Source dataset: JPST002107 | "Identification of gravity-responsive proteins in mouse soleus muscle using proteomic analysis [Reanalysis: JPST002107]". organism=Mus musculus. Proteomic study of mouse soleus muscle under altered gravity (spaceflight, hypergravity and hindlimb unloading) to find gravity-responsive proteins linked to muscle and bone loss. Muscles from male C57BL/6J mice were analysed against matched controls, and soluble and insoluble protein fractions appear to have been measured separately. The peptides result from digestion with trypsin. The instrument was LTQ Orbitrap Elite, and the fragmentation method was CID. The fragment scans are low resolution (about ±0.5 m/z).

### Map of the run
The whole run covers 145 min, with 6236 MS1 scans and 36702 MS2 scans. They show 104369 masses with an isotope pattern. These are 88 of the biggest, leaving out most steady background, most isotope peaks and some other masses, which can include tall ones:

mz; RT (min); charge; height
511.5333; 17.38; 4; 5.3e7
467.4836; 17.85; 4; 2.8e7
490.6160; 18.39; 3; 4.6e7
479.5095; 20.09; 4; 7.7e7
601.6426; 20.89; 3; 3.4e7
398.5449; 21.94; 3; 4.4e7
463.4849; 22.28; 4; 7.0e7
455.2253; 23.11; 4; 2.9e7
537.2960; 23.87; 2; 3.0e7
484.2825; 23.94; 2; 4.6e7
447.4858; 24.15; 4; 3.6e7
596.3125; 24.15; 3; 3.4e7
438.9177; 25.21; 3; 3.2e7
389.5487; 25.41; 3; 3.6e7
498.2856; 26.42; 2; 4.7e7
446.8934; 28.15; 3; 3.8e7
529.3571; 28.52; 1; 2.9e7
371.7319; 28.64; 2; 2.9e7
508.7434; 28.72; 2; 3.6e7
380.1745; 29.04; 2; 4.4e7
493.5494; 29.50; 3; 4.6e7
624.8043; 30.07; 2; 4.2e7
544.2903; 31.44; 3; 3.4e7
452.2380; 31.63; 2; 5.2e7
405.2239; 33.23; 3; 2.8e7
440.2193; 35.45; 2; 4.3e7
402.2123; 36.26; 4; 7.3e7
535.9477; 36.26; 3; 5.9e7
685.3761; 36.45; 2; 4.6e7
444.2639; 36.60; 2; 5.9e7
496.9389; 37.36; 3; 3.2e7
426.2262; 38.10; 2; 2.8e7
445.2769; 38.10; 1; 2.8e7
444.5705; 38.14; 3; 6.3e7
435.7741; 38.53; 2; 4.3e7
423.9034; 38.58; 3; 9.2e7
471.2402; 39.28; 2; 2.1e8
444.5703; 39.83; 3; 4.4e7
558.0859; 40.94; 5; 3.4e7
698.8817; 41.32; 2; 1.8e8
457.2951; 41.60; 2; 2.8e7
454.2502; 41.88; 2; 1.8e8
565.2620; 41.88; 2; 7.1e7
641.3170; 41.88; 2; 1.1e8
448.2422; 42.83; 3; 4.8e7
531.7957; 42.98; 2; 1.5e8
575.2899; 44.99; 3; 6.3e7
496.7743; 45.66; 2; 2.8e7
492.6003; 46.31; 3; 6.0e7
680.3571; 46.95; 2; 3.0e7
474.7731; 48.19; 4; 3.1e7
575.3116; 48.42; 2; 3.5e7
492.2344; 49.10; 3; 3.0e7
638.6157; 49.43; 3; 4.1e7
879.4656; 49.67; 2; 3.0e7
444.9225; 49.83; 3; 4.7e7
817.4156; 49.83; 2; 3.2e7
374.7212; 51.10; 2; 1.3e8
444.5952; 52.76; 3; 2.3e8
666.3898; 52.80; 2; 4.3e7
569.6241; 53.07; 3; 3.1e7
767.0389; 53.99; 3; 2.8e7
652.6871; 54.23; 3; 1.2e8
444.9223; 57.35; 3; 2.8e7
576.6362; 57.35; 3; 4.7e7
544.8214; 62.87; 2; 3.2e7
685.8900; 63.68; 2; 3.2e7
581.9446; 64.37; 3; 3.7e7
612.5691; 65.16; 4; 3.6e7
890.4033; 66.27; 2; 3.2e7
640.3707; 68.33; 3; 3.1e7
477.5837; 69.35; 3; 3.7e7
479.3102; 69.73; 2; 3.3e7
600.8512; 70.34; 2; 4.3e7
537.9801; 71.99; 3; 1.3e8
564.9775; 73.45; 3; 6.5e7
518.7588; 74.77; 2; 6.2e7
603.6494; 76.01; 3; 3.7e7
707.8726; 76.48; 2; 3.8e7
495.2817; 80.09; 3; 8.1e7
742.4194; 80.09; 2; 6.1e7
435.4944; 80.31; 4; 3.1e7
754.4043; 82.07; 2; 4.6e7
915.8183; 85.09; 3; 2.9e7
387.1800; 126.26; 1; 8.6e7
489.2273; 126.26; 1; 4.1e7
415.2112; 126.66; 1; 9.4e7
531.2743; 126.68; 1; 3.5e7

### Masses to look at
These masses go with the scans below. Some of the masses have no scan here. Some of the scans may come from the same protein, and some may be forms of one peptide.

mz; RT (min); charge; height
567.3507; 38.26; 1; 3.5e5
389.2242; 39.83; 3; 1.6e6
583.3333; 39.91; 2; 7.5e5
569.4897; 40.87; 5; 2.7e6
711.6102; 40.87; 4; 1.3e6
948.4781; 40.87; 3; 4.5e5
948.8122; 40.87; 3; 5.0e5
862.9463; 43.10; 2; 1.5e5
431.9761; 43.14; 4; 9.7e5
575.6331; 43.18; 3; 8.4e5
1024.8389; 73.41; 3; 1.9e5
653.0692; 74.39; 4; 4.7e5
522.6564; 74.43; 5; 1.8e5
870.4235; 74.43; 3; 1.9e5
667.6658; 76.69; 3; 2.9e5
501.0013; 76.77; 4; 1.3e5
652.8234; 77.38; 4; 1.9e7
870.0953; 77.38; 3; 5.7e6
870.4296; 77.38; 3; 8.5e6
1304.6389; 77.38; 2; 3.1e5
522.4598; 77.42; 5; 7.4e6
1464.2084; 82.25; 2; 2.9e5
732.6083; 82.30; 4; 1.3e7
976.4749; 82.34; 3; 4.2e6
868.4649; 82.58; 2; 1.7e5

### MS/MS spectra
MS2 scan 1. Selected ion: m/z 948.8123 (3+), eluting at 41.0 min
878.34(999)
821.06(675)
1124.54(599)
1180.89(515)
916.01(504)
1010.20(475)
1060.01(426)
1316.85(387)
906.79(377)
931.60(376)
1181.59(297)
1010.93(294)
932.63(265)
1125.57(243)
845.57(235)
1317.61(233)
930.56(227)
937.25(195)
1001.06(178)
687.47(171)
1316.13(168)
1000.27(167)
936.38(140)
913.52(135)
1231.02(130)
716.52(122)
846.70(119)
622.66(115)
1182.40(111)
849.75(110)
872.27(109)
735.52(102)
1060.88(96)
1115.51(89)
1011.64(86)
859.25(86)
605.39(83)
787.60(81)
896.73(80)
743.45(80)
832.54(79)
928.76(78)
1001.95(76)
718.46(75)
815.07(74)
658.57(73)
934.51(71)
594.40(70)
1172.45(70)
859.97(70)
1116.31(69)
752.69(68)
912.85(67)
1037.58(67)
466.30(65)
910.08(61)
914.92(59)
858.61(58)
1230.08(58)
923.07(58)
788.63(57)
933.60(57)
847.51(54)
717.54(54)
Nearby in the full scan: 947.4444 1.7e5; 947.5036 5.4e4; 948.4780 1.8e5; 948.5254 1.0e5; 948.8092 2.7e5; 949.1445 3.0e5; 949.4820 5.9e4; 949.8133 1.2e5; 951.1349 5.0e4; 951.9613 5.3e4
Sequence: VLGDVIEVHGK[Carboxymethyl]HEERQDEHGFISR, probability 35%
Peak annotations:
878.34(999) y22³⁺
821.06(675) ?
1124.54(599) y18²⁺
1180.89(515) y19²⁺
916.01(504) y23³⁺
1010.20(475) y16²⁺
1060.01(426) y17²⁺
1316.85(387) y22²⁺
906.79(377) ?
931.60(376) ?
1181.59(297) ?
1010.93(294) ?
932.63(265) ?
1125.57(243) ?
845.57(235) y7
1317.61(233) ?
930.56(227) ?
937.25(195) ?
1001.06(178) ?
687.47(171) y11²⁺
1316.13(168) ?
1000.27(167) ?
936.38(140) ?
913.52(135) y14²⁺
1231.02(130) y20²⁺
716.52(122) y6
846.70(119) y7 iso1
622.66(115) ?
1182.40(111) ?
849.75(110) ?
872.27(109) ?
735.52(102) ?
1060.88(96) ?
1115.51(89) y18-H2O²⁺
1011.64(86) ?
859.25(86) y21³⁺
605.39(83) ?
787.60(81) ?
896.73(80) ?
743.45(80) ?
832.54(79) ?
928.76(78) ?
1001.95(76) ?
718.46(75) ?
815.07(74) ?
658.57(73) ?
934.51(71) ?
594.40(70) ?
1172.45(70) ?
859.97(70) ?
1116.31(69) ?
752.69(68) ?
912.85(67) ?
1037.58(67) ?
466.30(65) b5-H2O
910.08(61) ?
914.92(59) ?
858.61(58) ?
1230.08(58) ?
923.07(58) ?
788.63(57) ?
933.60(57) ?
847.51(54) ?
717.54(54) y6 iso1

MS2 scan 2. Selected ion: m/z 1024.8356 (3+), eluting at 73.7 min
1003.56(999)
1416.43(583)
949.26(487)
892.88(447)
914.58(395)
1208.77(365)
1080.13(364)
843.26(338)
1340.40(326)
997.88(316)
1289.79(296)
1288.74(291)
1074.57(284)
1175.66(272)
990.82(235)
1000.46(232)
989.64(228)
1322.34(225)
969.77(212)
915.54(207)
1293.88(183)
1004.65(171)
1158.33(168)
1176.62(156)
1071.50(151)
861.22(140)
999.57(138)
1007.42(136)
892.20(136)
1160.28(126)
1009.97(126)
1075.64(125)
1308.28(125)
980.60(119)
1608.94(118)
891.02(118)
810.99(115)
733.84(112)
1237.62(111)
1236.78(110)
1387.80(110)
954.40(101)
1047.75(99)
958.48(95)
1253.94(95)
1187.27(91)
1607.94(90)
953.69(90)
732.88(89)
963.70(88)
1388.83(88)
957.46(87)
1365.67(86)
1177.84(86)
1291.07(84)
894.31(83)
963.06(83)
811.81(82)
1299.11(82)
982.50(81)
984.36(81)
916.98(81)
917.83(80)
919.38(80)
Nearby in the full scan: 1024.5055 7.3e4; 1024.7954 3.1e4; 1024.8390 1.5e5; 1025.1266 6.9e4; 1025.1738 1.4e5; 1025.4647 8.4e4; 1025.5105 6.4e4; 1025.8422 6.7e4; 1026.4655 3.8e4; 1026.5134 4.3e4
Sequence: KAGHPFM[Oxidation]WN[Deamidated]EHLGYVLTC[Carbamidomethyl]PSNLGTGLR, probability 50%; else KAGHPFM[Oxidation]WNEHLGYVLTC[Carbamidomethyl]PSNLGTGLR via the M+1 peak, probability 10%
Peak annotations for the leading candidate:
1003.56(999) ?
1416.43(583) ?
949.26(487) b16²⁺
892.88(447) b15²⁺
914.58(395) y9
1208.77(365) ?
1080.13(364) b18²⁺
843.26(338) b14²⁺
1340.40(326) y23²⁺
997.88(316) ?
1289.79(296) y12 iso1
1288.74(291) y12
1074.57(284) y10
1175.66(272) y11
990.82(235) ?
1000.46(232) ?
989.64(228) ?
1322.34(225) ?
969.77(212) ?
915.54(207) y9 iso1
1293.88(183) ?
1004.65(171) ?
1158.33(168) ?
1176.62(156) y11 iso1
1071.50(151) ?
861.22(140) y16²⁺
999.57(138) ?
1007.42(136) ?
892.20(136) ?
1160.28(126) ?
1009.97(126) ?
1075.64(125) y10 iso1
1308.28(125) ?
980.60(119) ?
1608.94(118) ?
891.02(118) ?
810.99(115) ?
733.84(112) ?
1237.62(111) ?
1236.78(110) ?
1387.80(110) y13
954.40(101) b8-NH3
1047.75(99) ?
958.48(95) ?
1253.94(95) ?
1187.27(91) ?
1607.94(90) y15
953.69(90) ?
732.88(89) ?
963.70(88) ?
1388.83(88) y13 iso1
957.46(87) ?
1365.67(86) ?
1177.84(86) ?
1291.07(84) ?
894.31(83) ?
963.06(83) ?
811.81(82) ?
1299.11(82) ?
982.50(81) ?
984.36(81) ?
916.98(81) ?
917.83(80) ?
919.38(80) ?

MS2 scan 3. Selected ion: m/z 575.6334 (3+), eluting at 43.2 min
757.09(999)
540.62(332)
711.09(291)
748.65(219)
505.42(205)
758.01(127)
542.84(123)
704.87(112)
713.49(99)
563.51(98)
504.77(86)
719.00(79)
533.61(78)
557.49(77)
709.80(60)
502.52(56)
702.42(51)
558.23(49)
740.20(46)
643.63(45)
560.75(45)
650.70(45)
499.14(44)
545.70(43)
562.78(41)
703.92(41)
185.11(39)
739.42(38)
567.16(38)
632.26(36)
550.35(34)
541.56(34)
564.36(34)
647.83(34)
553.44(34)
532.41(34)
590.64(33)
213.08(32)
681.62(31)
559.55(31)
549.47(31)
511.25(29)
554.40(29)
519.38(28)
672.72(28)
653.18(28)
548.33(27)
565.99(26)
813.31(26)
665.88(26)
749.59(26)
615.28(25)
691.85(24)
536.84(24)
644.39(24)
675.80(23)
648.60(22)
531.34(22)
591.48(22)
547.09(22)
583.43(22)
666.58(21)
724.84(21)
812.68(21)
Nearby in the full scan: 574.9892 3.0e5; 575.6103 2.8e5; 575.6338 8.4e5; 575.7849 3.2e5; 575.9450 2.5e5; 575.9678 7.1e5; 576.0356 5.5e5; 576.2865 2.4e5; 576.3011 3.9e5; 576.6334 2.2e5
Sequence: VISMEKGGNMKEVFR, probability 99%
Peak annotations:
757.09(999) y13²⁺
540.62(332) ?
711.09(291) ?
748.65(219) ?
505.42(205) ?
758.01(127) ?
542.84(123) y14³⁺
704.87(112) ?
713.49(99) y12²⁺
563.51(98) ?
504.77(86) ?
719.00(79) ?
533.61(78) ?
557.49(77) ?
709.80(60) ?
502.52(56) ?
702.42(51) ?
558.23(49) ?
740.20(46) ?
643.63(45) ?
560.75(45) ?
650.70(45) ?
499.14(44) ?
545.70(43) ?
562.78(41) ?
703.92(41) ?
185.11(39) ?
739.42(38) ?
567.16(38) ?
632.26(36) ?
550.35(34) y4
541.56(34) ?
564.36(34) ?
647.83(34) ?
553.44(34) ?
532.41(34) ?
590.64(33) ?
213.08(32) b2
681.62(31) ?
559.55(31) ?
549.47(31) ?
511.25(29) ?
554.40(29) ?
519.38(28) ?
672.72(28) ?
653.18(28) ?
548.33(27) ?
565.99(26) ?
813.31(26) ?
665.88(26) ?
749.59(26) ?
615.28(25) ?
691.85(24) ?
536.84(24) ?
644.39(24) ?
675.80(23) ?
648.60(22) ?
531.34(22) ?
591.48(22) ?
547.09(22) ?
583.43(22) ?
666.58(21) ?
724.84(21) ?
812.68(21) ?

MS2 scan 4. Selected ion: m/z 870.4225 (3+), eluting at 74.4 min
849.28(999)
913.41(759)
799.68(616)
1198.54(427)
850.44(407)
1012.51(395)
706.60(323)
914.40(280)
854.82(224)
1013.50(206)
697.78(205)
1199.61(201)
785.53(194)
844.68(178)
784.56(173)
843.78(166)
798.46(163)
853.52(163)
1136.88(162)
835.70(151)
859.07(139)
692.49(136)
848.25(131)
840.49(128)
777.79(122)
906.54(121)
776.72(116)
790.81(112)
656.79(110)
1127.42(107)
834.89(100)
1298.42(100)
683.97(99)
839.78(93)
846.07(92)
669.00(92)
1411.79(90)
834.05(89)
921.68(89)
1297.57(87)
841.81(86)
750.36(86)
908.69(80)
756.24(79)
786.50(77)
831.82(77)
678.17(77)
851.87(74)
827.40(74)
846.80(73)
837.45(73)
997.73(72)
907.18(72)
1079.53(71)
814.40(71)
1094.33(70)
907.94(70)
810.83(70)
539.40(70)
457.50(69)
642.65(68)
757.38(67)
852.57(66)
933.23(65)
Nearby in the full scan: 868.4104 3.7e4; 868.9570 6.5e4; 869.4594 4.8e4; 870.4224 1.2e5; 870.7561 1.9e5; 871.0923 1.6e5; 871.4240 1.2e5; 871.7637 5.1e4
Sequence: GIWHNDNKSFLVWVN[Deamidated]EEDHLR, probability 90%
Peak annotations:
849.28(999) b14²⁺
913.41(759) y7
799.68(616) b13²⁺
1198.54(427) y9
850.44(407) ?
1012.51(395) y8
706.60(323) b12²⁺
914.40(280) y7 iso1
854.82(224) ?
1013.50(206) y8 iso1
697.78(205) ?
1199.61(201) ?
785.53(194) ?
844.68(178) ?
784.56(173) ?
843.78(166) ?
798.46(163) y6
853.52(163) ?
1136.88(162) ?
835.70(151) ?
859.07(139) ?
692.49(136) ?
848.25(131) ?
840.49(128) ?
777.79(122) ?
906.54(121) b15²⁺
776.72(116) ?
790.81(112) ?
656.79(110) b11²⁺
1127.42(107) y18²⁺
834.89(100) ?
1298.42(100) ?
683.97(99) ?
839.78(93) ?
846.07(92) ?
669.00(92) ?
1411.79(90) b12
834.05(89) ?
921.68(89) ?
1297.57(87) y10
841.81(86) ?
750.36(86) ?
908.69(80) ?
756.24(79) ?
786.50(77) ?
831.82(77) ?
678.17(77) ?
851.87(74) ?
827.40(74) ?
846.80(73) ?
837.45(73) b7
997.73(72) ?
907.18(72) ?
1079.53(71) ?
814.40(71) ?
1094.33(70) ?
907.94(70) ?
810.83(70) ?
539.40(70) ?
457.50(69) ?
642.65(68) ?
757.38(67) ?
852.57(66) ?
933.23(65) ?

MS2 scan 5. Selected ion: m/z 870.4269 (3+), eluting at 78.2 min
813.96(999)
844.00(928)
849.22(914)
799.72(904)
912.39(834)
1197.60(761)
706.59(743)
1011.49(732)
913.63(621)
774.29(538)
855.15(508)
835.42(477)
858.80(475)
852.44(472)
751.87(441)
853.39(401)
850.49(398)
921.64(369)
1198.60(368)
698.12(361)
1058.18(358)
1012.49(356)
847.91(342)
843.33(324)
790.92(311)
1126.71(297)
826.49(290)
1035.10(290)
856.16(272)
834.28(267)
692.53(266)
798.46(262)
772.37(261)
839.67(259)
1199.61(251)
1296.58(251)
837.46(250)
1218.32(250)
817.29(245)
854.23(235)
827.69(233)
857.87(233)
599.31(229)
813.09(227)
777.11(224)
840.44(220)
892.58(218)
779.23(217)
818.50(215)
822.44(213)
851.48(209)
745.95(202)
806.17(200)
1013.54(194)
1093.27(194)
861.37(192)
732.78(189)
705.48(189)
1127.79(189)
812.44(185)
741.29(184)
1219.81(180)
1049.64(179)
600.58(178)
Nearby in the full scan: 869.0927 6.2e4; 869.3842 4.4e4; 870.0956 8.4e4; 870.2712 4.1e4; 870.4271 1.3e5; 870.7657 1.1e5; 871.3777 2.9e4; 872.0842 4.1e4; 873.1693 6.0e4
Sequence: GIWHNDNKSFLVWVNEEDHLR via the M+1 peak, probability 85%
Peak annotations:
813.96(999) ?
844.00(928) ?
849.22(914) b14²⁺
799.72(904) b13²⁺
912.39(834) y7
1197.60(761) y9
706.59(743) b12²⁺
1011.49(732) y8
913.63(621) ?
774.29(538) ?
855.15(508) ?
835.42(477) ?
858.80(475) ?
852.44(472) ?
751.87(441) ?
853.39(401) ?
850.49(398) ?
921.64(369) ?
1198.60(368) y9 iso1
698.12(361) ?
1058.18(358) y17²⁺
1012.49(356) y8 iso1
847.91(342) ?
843.33(324) ?
790.92(311) ?
1126.71(297) y18²⁺
826.49(290) ?
1035.10(290) b17²⁺
856.16(272) ?
834.28(267) ?
692.53(266) ?
798.46(262) y6
772.37(261) ?
839.67(259) ?
1199.61(251) ?
1296.58(251) y10
837.46(250) b7
1218.32(250) ?
817.29(245) ?
854.23(235) ?
827.69(233) ?
857.87(233) ?
599.31(229) y9²⁺
813.09(227) ?
777.11(224) ?
840.44(220) ?
892.58(218) ?
779.23(217) y12²⁺
818.50(215) ?
822.44(213) y13²⁺
851.48(209) ?
745.95(202) ?
806.17(200) ?
1013.54(194) ?
1093.27(194) ?
861.37(192) ?
732.78(189) ?
705.48(189) y11²⁺
1127.79(189) ?
812.44(185) ?
741.29(184) ?
1219.81(180) y19²⁺
1049.64(179) ?
600.58(178) b10²⁺

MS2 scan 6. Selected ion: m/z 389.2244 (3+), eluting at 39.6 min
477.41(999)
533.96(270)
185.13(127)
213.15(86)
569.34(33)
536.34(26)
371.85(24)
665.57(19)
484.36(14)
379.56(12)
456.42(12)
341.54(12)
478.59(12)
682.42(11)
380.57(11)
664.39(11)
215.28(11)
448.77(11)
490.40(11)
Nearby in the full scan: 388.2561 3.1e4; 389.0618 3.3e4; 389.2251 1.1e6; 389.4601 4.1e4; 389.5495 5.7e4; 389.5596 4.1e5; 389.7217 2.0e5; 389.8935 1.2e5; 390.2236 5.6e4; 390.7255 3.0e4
Sequence: VLGDVIEVHGK, probability 99%
Peak annotations:
477.41(999) y9²⁺
533.96(270) y10²⁺
185.13(127) ?
213.15(86) b2
569.34(33) y5
536.34(26) ?
371.85(24) ?
665.57(19) ?
484.36(14) b5
379.56(12) ?
456.42(12) ?
341.54(12) ?
478.59(12) ?
682.42(11) y6
380.57(11) ?
664.39(11) ?
215.28(11) ?
448.77(11) ?
490.40(11) ?

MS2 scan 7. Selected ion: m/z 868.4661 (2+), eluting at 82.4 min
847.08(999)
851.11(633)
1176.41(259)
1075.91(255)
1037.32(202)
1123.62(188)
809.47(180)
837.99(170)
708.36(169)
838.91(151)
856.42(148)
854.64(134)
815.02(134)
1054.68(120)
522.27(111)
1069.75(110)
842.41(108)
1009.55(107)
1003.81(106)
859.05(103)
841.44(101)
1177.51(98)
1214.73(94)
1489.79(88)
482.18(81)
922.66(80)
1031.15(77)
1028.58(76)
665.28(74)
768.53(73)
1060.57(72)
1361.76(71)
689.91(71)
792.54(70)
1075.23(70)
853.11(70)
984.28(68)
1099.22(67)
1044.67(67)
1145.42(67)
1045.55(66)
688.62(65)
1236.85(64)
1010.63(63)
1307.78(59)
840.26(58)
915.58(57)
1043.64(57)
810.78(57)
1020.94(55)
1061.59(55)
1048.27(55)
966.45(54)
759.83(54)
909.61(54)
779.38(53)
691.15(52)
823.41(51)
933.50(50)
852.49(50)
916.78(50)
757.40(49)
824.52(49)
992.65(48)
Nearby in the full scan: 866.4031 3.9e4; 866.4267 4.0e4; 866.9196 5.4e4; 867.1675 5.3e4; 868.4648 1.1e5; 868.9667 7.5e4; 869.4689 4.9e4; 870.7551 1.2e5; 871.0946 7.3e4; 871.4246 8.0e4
Sequence: LSVEALNSLTGEFK[Carbamyl]GK, probability 70%; else LSVEALNSLTGEFKGK[Carbamyl], probability 20%
Too few site-determining ions to place the modification firmly.
Peak annotations for the leading candidate:
847.08(999) ?
851.11(633) ?
1176.41(259) ?
1075.91(255) ?
1037.32(202) ?
1123.62(188) y10
809.47(180) y7
837.99(170) ?
708.36(169) y6
838.91(151) ?
856.42(148) ?
854.64(134) ?
815.02(134) ?
1054.68(120) ?
522.27(111) y4
1069.75(110) ?
842.41(108) ?
1009.55(107) y9
1003.81(106) ?
859.05(103) ?
841.44(101) ?
1177.51(98) ?
1214.73(94) b12
1489.79(88) ?
482.18(81) b5-H2O
922.66(80) y8
1031.15(77) ?
1028.58(76) b10
665.28(74) ?
768.53(73) y14²⁺
1060.57(72) ?
1361.76(71) b13
689.91(71) ?
792.54(70) ?
1075.23(70) ?
853.11(70) ?
984.28(68) ?
1099.22(67) ?
1044.67(67) ?
1145.42(67) ?
1045.55(66) ?
688.62(65) ?
1236.85(64) ?
1010.63(63) ?
1307.78(59) y12
840.26(58) ?
915.58(57) ?
1043.64(57) ?
810.78(57) ?
1020.94(55) ?
1061.59(55) ?
1048.27(55) ?
966.45(54) ?
759.83(54) ?
909.61(54) b9-H2O
779.38(53) ?
691.15(52) ?
823.41(51) ?
933.50(50) ?
852.49(50) ?
916.78(50) ?
757.40(49) ?
824.52(49) ?
992.65(48) ?

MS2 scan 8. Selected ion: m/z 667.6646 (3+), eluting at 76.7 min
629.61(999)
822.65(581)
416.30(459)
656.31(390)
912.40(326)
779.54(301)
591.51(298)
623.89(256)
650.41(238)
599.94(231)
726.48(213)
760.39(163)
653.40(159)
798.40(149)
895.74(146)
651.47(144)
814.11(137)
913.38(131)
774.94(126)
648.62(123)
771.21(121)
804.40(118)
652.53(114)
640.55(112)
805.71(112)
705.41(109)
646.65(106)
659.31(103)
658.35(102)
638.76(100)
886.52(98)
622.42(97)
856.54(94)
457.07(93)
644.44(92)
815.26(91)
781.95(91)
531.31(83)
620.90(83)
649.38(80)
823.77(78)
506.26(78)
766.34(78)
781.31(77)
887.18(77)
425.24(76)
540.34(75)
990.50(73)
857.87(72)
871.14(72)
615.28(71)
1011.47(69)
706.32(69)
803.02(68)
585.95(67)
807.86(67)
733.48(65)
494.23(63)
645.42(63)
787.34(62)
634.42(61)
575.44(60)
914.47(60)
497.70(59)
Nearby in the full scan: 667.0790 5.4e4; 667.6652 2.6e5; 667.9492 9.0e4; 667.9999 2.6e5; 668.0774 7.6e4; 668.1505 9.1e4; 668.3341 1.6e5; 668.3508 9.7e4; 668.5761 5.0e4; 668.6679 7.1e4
Sequence: DNKSFLVWVNEEDHLR, probability 99%
Peak annotations:
629.61(999) y15³⁺
822.65(581) y13²⁺
416.30(459) ?
656.31(390) ?
912.40(326) y7
779.54(301) ?
591.51(298) ?
623.89(256) ?
650.41(238) ?
599.94(231) ?
726.48(213) ?
760.39(163) ?
653.40(159) ?
798.40(149) y6
895.74(146) ?
651.47(144) ?
814.11(137) ?
913.38(131) y7 iso1
774.94(126) ?
648.62(123) ?
771.21(121) ?
804.40(118) b7
652.53(114) ?
640.55(112) ?
805.71(112) ?
705.41(109) b6 or y11²⁺
646.65(106) ?
659.31(103) ?
658.35(102) ?
638.76(100) ?
886.52(98) y14²⁺
622.42(97) ?
856.54(94) ?
457.07(93) ?
644.44(92) ?
815.26(91) ?
781.95(91) ?
531.31(83) ?
620.90(83) ?
649.38(80) ?
823.77(78) ?
506.26(78) y8²⁺
766.34(78) ?
781.31(77) y6-NH3
887.18(77) ?
425.24(76) y3
540.34(75) y4
990.50(73) b8
857.87(72) ?
871.14(72) ?
615.28(71) ?
1011.47(69) y8
706.32(69) ?
803.02(68) ?
585.95(67) ?
807.86(67) ?
733.48(65) ?
494.23(63) ?
645.42(63) ?
787.34(62) b7-NH3
634.42(61) ?
575.44(60) ?
914.47(60) ?
497.70(59) ?

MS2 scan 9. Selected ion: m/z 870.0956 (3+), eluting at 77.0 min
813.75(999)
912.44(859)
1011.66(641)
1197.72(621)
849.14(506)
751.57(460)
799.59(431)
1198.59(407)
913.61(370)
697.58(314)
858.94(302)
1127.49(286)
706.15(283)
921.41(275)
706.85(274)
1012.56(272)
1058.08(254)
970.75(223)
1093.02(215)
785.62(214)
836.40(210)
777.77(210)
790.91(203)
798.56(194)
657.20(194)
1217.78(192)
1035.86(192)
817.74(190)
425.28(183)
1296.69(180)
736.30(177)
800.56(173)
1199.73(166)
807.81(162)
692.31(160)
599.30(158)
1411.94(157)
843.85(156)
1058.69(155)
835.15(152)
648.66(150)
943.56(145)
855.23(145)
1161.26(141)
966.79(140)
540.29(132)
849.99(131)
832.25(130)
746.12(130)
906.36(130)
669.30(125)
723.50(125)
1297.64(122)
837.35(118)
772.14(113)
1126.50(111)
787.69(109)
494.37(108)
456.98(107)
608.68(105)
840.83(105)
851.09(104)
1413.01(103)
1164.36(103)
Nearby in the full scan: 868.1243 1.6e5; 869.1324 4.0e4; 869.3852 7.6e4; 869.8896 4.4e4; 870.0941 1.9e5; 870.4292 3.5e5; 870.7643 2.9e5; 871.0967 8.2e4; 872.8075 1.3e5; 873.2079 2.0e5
Relative to scan 4, this peptide measures about 0.98 Da lighter. The peaks in common include that scan's b11²⁺, b12, b12²⁺, b13²⁺, b14²⁺, b15²⁺ and y6.
Sequence: GIWHNDNKSFLVWVNEEDHLR, probability 99%
Peak annotations:
813.75(999) y19³⁺ or y13-H2O²⁺
912.44(859) y7
1011.66(641) y8
1197.72(621) y9
849.14(506) b14²⁺
751.57(460) y18³⁺
799.59(431) b13²⁺
1198.59(407) y9 iso1
913.61(370) y7 iso1
697.58(314) b12-H2O²⁺
858.94(302) ?
1127.49(286) ?
706.15(283) ?
921.41(275) ?
706.85(274) b12²⁺
1012.56(272) y8 iso1
1058.08(254) y17²⁺
970.75(223) b16²⁺
1093.02(215) ?
785.62(214) ?
836.40(210) ?
777.77(210) ?
790.91(203) ?
798.56(194) y6
657.20(194) b11²⁺
1217.78(192) b20²⁺
1035.86(192) ?
817.74(190) ?
425.28(183) y3
1296.69(180) y10
736.30(177) ?
800.56(173) ?
1199.73(166) ?
807.81(162) ?
692.31(160) ?
599.30(158) ?
1411.94(157) b12
843.85(156) ?
1058.69(155) ?
835.15(152) ?
648.66(150) ?
943.56(145) y15²⁺
855.23(145) ?
1161.26(141) b19²⁺
966.79(140) ?
540.29(132) y4
849.99(131) ?
832.25(130) ?
746.12(130) ?
906.36(130) b15²⁺
669.30(125) y5
723.50(125) b6
1297.64(122) y10 iso1
837.35(118) ?
772.14(113) ?
1126.50(111) ?
787.69(109) ?
494.37(108) b4
456.98(107) y7²⁺
608.68(105) ?
840.83(105) ?
851.09(104) ?
1413.01(103) b12 iso1
1164.36(103) ?

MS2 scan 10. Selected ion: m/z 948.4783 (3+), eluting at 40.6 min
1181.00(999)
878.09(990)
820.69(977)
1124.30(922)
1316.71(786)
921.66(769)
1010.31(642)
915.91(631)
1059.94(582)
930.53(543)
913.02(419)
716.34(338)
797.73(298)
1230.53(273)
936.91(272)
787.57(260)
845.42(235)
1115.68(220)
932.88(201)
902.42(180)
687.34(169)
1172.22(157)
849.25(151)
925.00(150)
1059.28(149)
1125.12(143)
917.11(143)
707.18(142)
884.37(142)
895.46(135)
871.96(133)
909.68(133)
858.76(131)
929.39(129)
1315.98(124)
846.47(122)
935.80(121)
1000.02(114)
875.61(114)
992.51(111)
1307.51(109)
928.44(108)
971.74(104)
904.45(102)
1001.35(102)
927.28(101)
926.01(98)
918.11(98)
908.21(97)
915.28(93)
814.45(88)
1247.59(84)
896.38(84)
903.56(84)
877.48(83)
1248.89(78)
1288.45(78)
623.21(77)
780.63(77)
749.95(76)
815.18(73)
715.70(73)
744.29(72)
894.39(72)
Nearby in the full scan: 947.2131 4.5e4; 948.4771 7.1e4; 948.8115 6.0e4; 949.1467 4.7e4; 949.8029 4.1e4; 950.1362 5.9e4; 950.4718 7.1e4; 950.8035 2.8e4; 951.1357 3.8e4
Sequence: VLGDVIEVH[Carbamidomethyl]GKHEERQDEHGFISR, probability 85%
Peak annotations:
1181.00(999) y19²⁺
878.09(990) y22³⁺
820.69(977) y13²⁺ or y20³⁺
1124.30(922) y18²⁺
1316.71(786) ?
921.66(769) ?
1010.31(642) y16²⁺
915.91(631) ?
1059.94(582) y17²⁺
930.53(543) ?
913.02(419) y15²⁺
716.34(338) y6
797.73(298) ?
1230.53(273) ?
936.91(272) ?
787.57(260) ?
845.42(235) y7
1115.68(220) ?
932.88(201) ?
902.42(180) ?
687.34(169) ?
1172.22(157) ?
849.25(151) ?
925.00(150) ?
1059.28(149) ?
1125.12(143) ?
917.11(143) ?
707.18(142) ?
884.37(142) y14²⁺
895.46(135) ?
871.96(133) ?
909.68(133) ?
858.76(131) ?
929.39(129) ?
1315.98(124) ?
846.47(122) y7 iso1
935.80(121) ?
1000.02(114) b17²⁺
875.61(114) ?
992.51(111) ?
1307.51(109) ?
928.44(108) ?
971.74(104) ?
904.45(102) ?
1001.35(102) ?
927.28(101) ?
926.01(98) ?
918.11(98) ?
908.21(97) ?
915.28(93) ?
814.45(88) ?
1247.59(84) ?
896.38(84) ?
903.56(84) ?
877.48(83) ?
1248.89(78) ?
1288.45(78) ?
623.21(77) ?
780.63(77) ?
749.95(76) ?
815.18(73) ?
715.70(73) ?
744.29(72) ?
894.39(72) ?

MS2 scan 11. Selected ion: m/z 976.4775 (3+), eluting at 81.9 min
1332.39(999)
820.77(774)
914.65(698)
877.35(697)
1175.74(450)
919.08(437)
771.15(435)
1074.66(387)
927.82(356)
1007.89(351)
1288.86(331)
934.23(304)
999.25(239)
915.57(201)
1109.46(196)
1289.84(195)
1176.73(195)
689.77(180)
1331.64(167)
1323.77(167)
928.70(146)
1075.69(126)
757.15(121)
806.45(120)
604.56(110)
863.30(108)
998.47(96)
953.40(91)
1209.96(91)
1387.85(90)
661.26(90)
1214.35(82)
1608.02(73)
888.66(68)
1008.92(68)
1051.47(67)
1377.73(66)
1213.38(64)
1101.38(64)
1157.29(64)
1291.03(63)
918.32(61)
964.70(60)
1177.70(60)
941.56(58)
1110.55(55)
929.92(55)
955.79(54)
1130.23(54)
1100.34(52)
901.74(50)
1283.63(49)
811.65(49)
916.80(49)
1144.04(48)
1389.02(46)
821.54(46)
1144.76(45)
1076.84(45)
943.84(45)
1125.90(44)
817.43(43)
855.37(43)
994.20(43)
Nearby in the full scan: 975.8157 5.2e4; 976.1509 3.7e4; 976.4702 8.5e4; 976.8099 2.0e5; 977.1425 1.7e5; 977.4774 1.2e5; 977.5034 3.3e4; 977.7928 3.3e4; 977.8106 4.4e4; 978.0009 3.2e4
Sequence: AGHPFMWNEHLGYVLTC[Carbamidomethyl]PSNLGTGLR, probability 99%
Peak annotations:
1332.39(999) ?
820.77(774) b14²⁺
914.65(698) y9
877.35(697) b15²⁺
1175.74(450) y11
919.08(437) ?
771.15(435) b13²⁺
1074.66(387) y10
927.82(356) b16²⁺
1007.89(351) b17²⁺
1288.86(331) y12
934.23(304) y24³⁺
999.25(239) ?
915.57(201) y9 iso1
1109.46(196) ?
1289.84(195) y12 iso1
1176.73(195) y11 iso1
689.77(180) b12²⁺
1331.64(167) y23²⁺
1323.77(167) ?
928.70(146) ?
1075.69(126) y10 iso1
757.15(121) ?
806.45(120) ?
604.56(110) b10²⁺
863.30(108) ?
998.47(96) ?
953.40(91) ?
1209.96(91) y21²⁺
1387.85(90) y13
661.26(90) b11²⁺
1214.35(82) ?
1608.02(73) y15
888.66(68) ?
1008.92(68) ?
1051.47(67) y19²⁺
1377.73(66) b12
1213.38(64) b21²⁺
1101.38(64) ?
1157.29(64) ?
1291.03(63) ?
918.32(61) ?
964.70(60) ?
1177.70(60) ?
941.56(58) b8
1110.55(55) ?
929.92(55) ?
955.79(54) ?
1130.23(54) ?
1100.34(52) ?
901.74(50) ?
1283.63(49) ?
811.65(49) b14-H2O²⁺
916.80(49) ?
1144.04(48) ?
1389.02(46) y13 iso1
821.54(46) ?
1144.76(45) ?
1076.84(45) ?
943.84(45) ?
1125.90(44) ?
817.43(43) y8
855.37(43) ?
994.20(43) y18²⁺

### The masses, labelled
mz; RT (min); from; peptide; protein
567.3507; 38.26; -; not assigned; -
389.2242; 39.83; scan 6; VLGDVIEVHGK; Cryab
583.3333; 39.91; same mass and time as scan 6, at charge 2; VLGDVIEVHGK; Cryab
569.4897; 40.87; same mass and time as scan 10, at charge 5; VLGDVIEVH[Carbamidomethyl]GKHEERQDEHGFISR; Cryab
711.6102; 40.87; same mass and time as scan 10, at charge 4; VLGDVIEVH[Carbamidomethyl]GKHEERQDEHGFISR; Cryab
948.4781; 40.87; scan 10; VLGDVIEVH[Carbamidomethyl]GKHEERQDEHGFISR; Cryab
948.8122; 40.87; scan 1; VLGDVIEVHGK[Carboxymethyl]HEERQDEHGFISR (only a guess); Cryab, if the peptide is right
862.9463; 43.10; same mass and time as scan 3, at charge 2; VISMEKGGNMKEVFR; Ckm
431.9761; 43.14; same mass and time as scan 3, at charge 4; VISMEKGGNMKEVFR; Ckm
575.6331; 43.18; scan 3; VISMEKGGNMKEVFR; Ckm
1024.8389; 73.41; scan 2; KAGHPFM[Oxidation]WN[Deamidated]EHLGYVLTC[Carbamidomethyl]PSNLGTGLR (uncertain); Ckm, if the peptide is right
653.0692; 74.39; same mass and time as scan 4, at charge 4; GIWHNDNKSFLVWVN[Deamidated]EEDHLR; Ckm
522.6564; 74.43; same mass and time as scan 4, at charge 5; GIWHNDNKSFLVWVN[Deamidated]EEDHLR; Ckm
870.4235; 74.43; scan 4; GIWHNDNKSFLVWVN[Deamidated]EEDHLR; Ckm
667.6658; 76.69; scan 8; DNKSFLVWVNEEDHLR; Ckm
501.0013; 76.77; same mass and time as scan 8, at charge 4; DNKSFLVWVNEEDHLR; Ckm
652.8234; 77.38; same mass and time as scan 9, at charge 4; GIWHNDNKSFLVWVNEEDHLR; Ckm
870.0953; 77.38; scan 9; GIWHNDNKSFLVWVNEEDHLR; Ckm
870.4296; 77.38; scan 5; GIWHNDNKSFLVWVNEEDHLR via the M+1 peak; Ckm
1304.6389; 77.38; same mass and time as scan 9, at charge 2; GIWHNDNKSFLVWVNEEDHLR; Ckm
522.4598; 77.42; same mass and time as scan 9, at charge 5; GIWHNDNKSFLVWVNEEDHLR; Ckm
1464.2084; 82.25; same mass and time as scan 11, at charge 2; AGHPFMWNEHLGYVLTC[Carbamidomethyl]PSNLGTGLR; Ckm
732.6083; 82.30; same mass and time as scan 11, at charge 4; AGHPFMWNEHLGYVLTC[Carbamidomethyl]PSNLGTGLR; Ckm
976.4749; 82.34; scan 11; AGHPFMWNEHLGYVLTC[Carbamidomethyl]PSNLGTGLR; Ckm
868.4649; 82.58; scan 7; LSVEALNSLTGEFK[Carbamyl]GK (site uncertain); Ckm

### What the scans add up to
- Scans 3, 4, 5, 7, 8, 9 and 11: 5 peptides of Creatine kinase M-type (Ckm, P07310). These scans cover residues 157-172, 216-251 and 267-292 of its 381 residues. Scan 2 may belong here too.
- Scans 6 and 10: 2 peptides of Alpha-crystallin B chain (Cryab, P23927). These scans cover residues 93-116 of its 175 residues. Scan 1 may belong here too.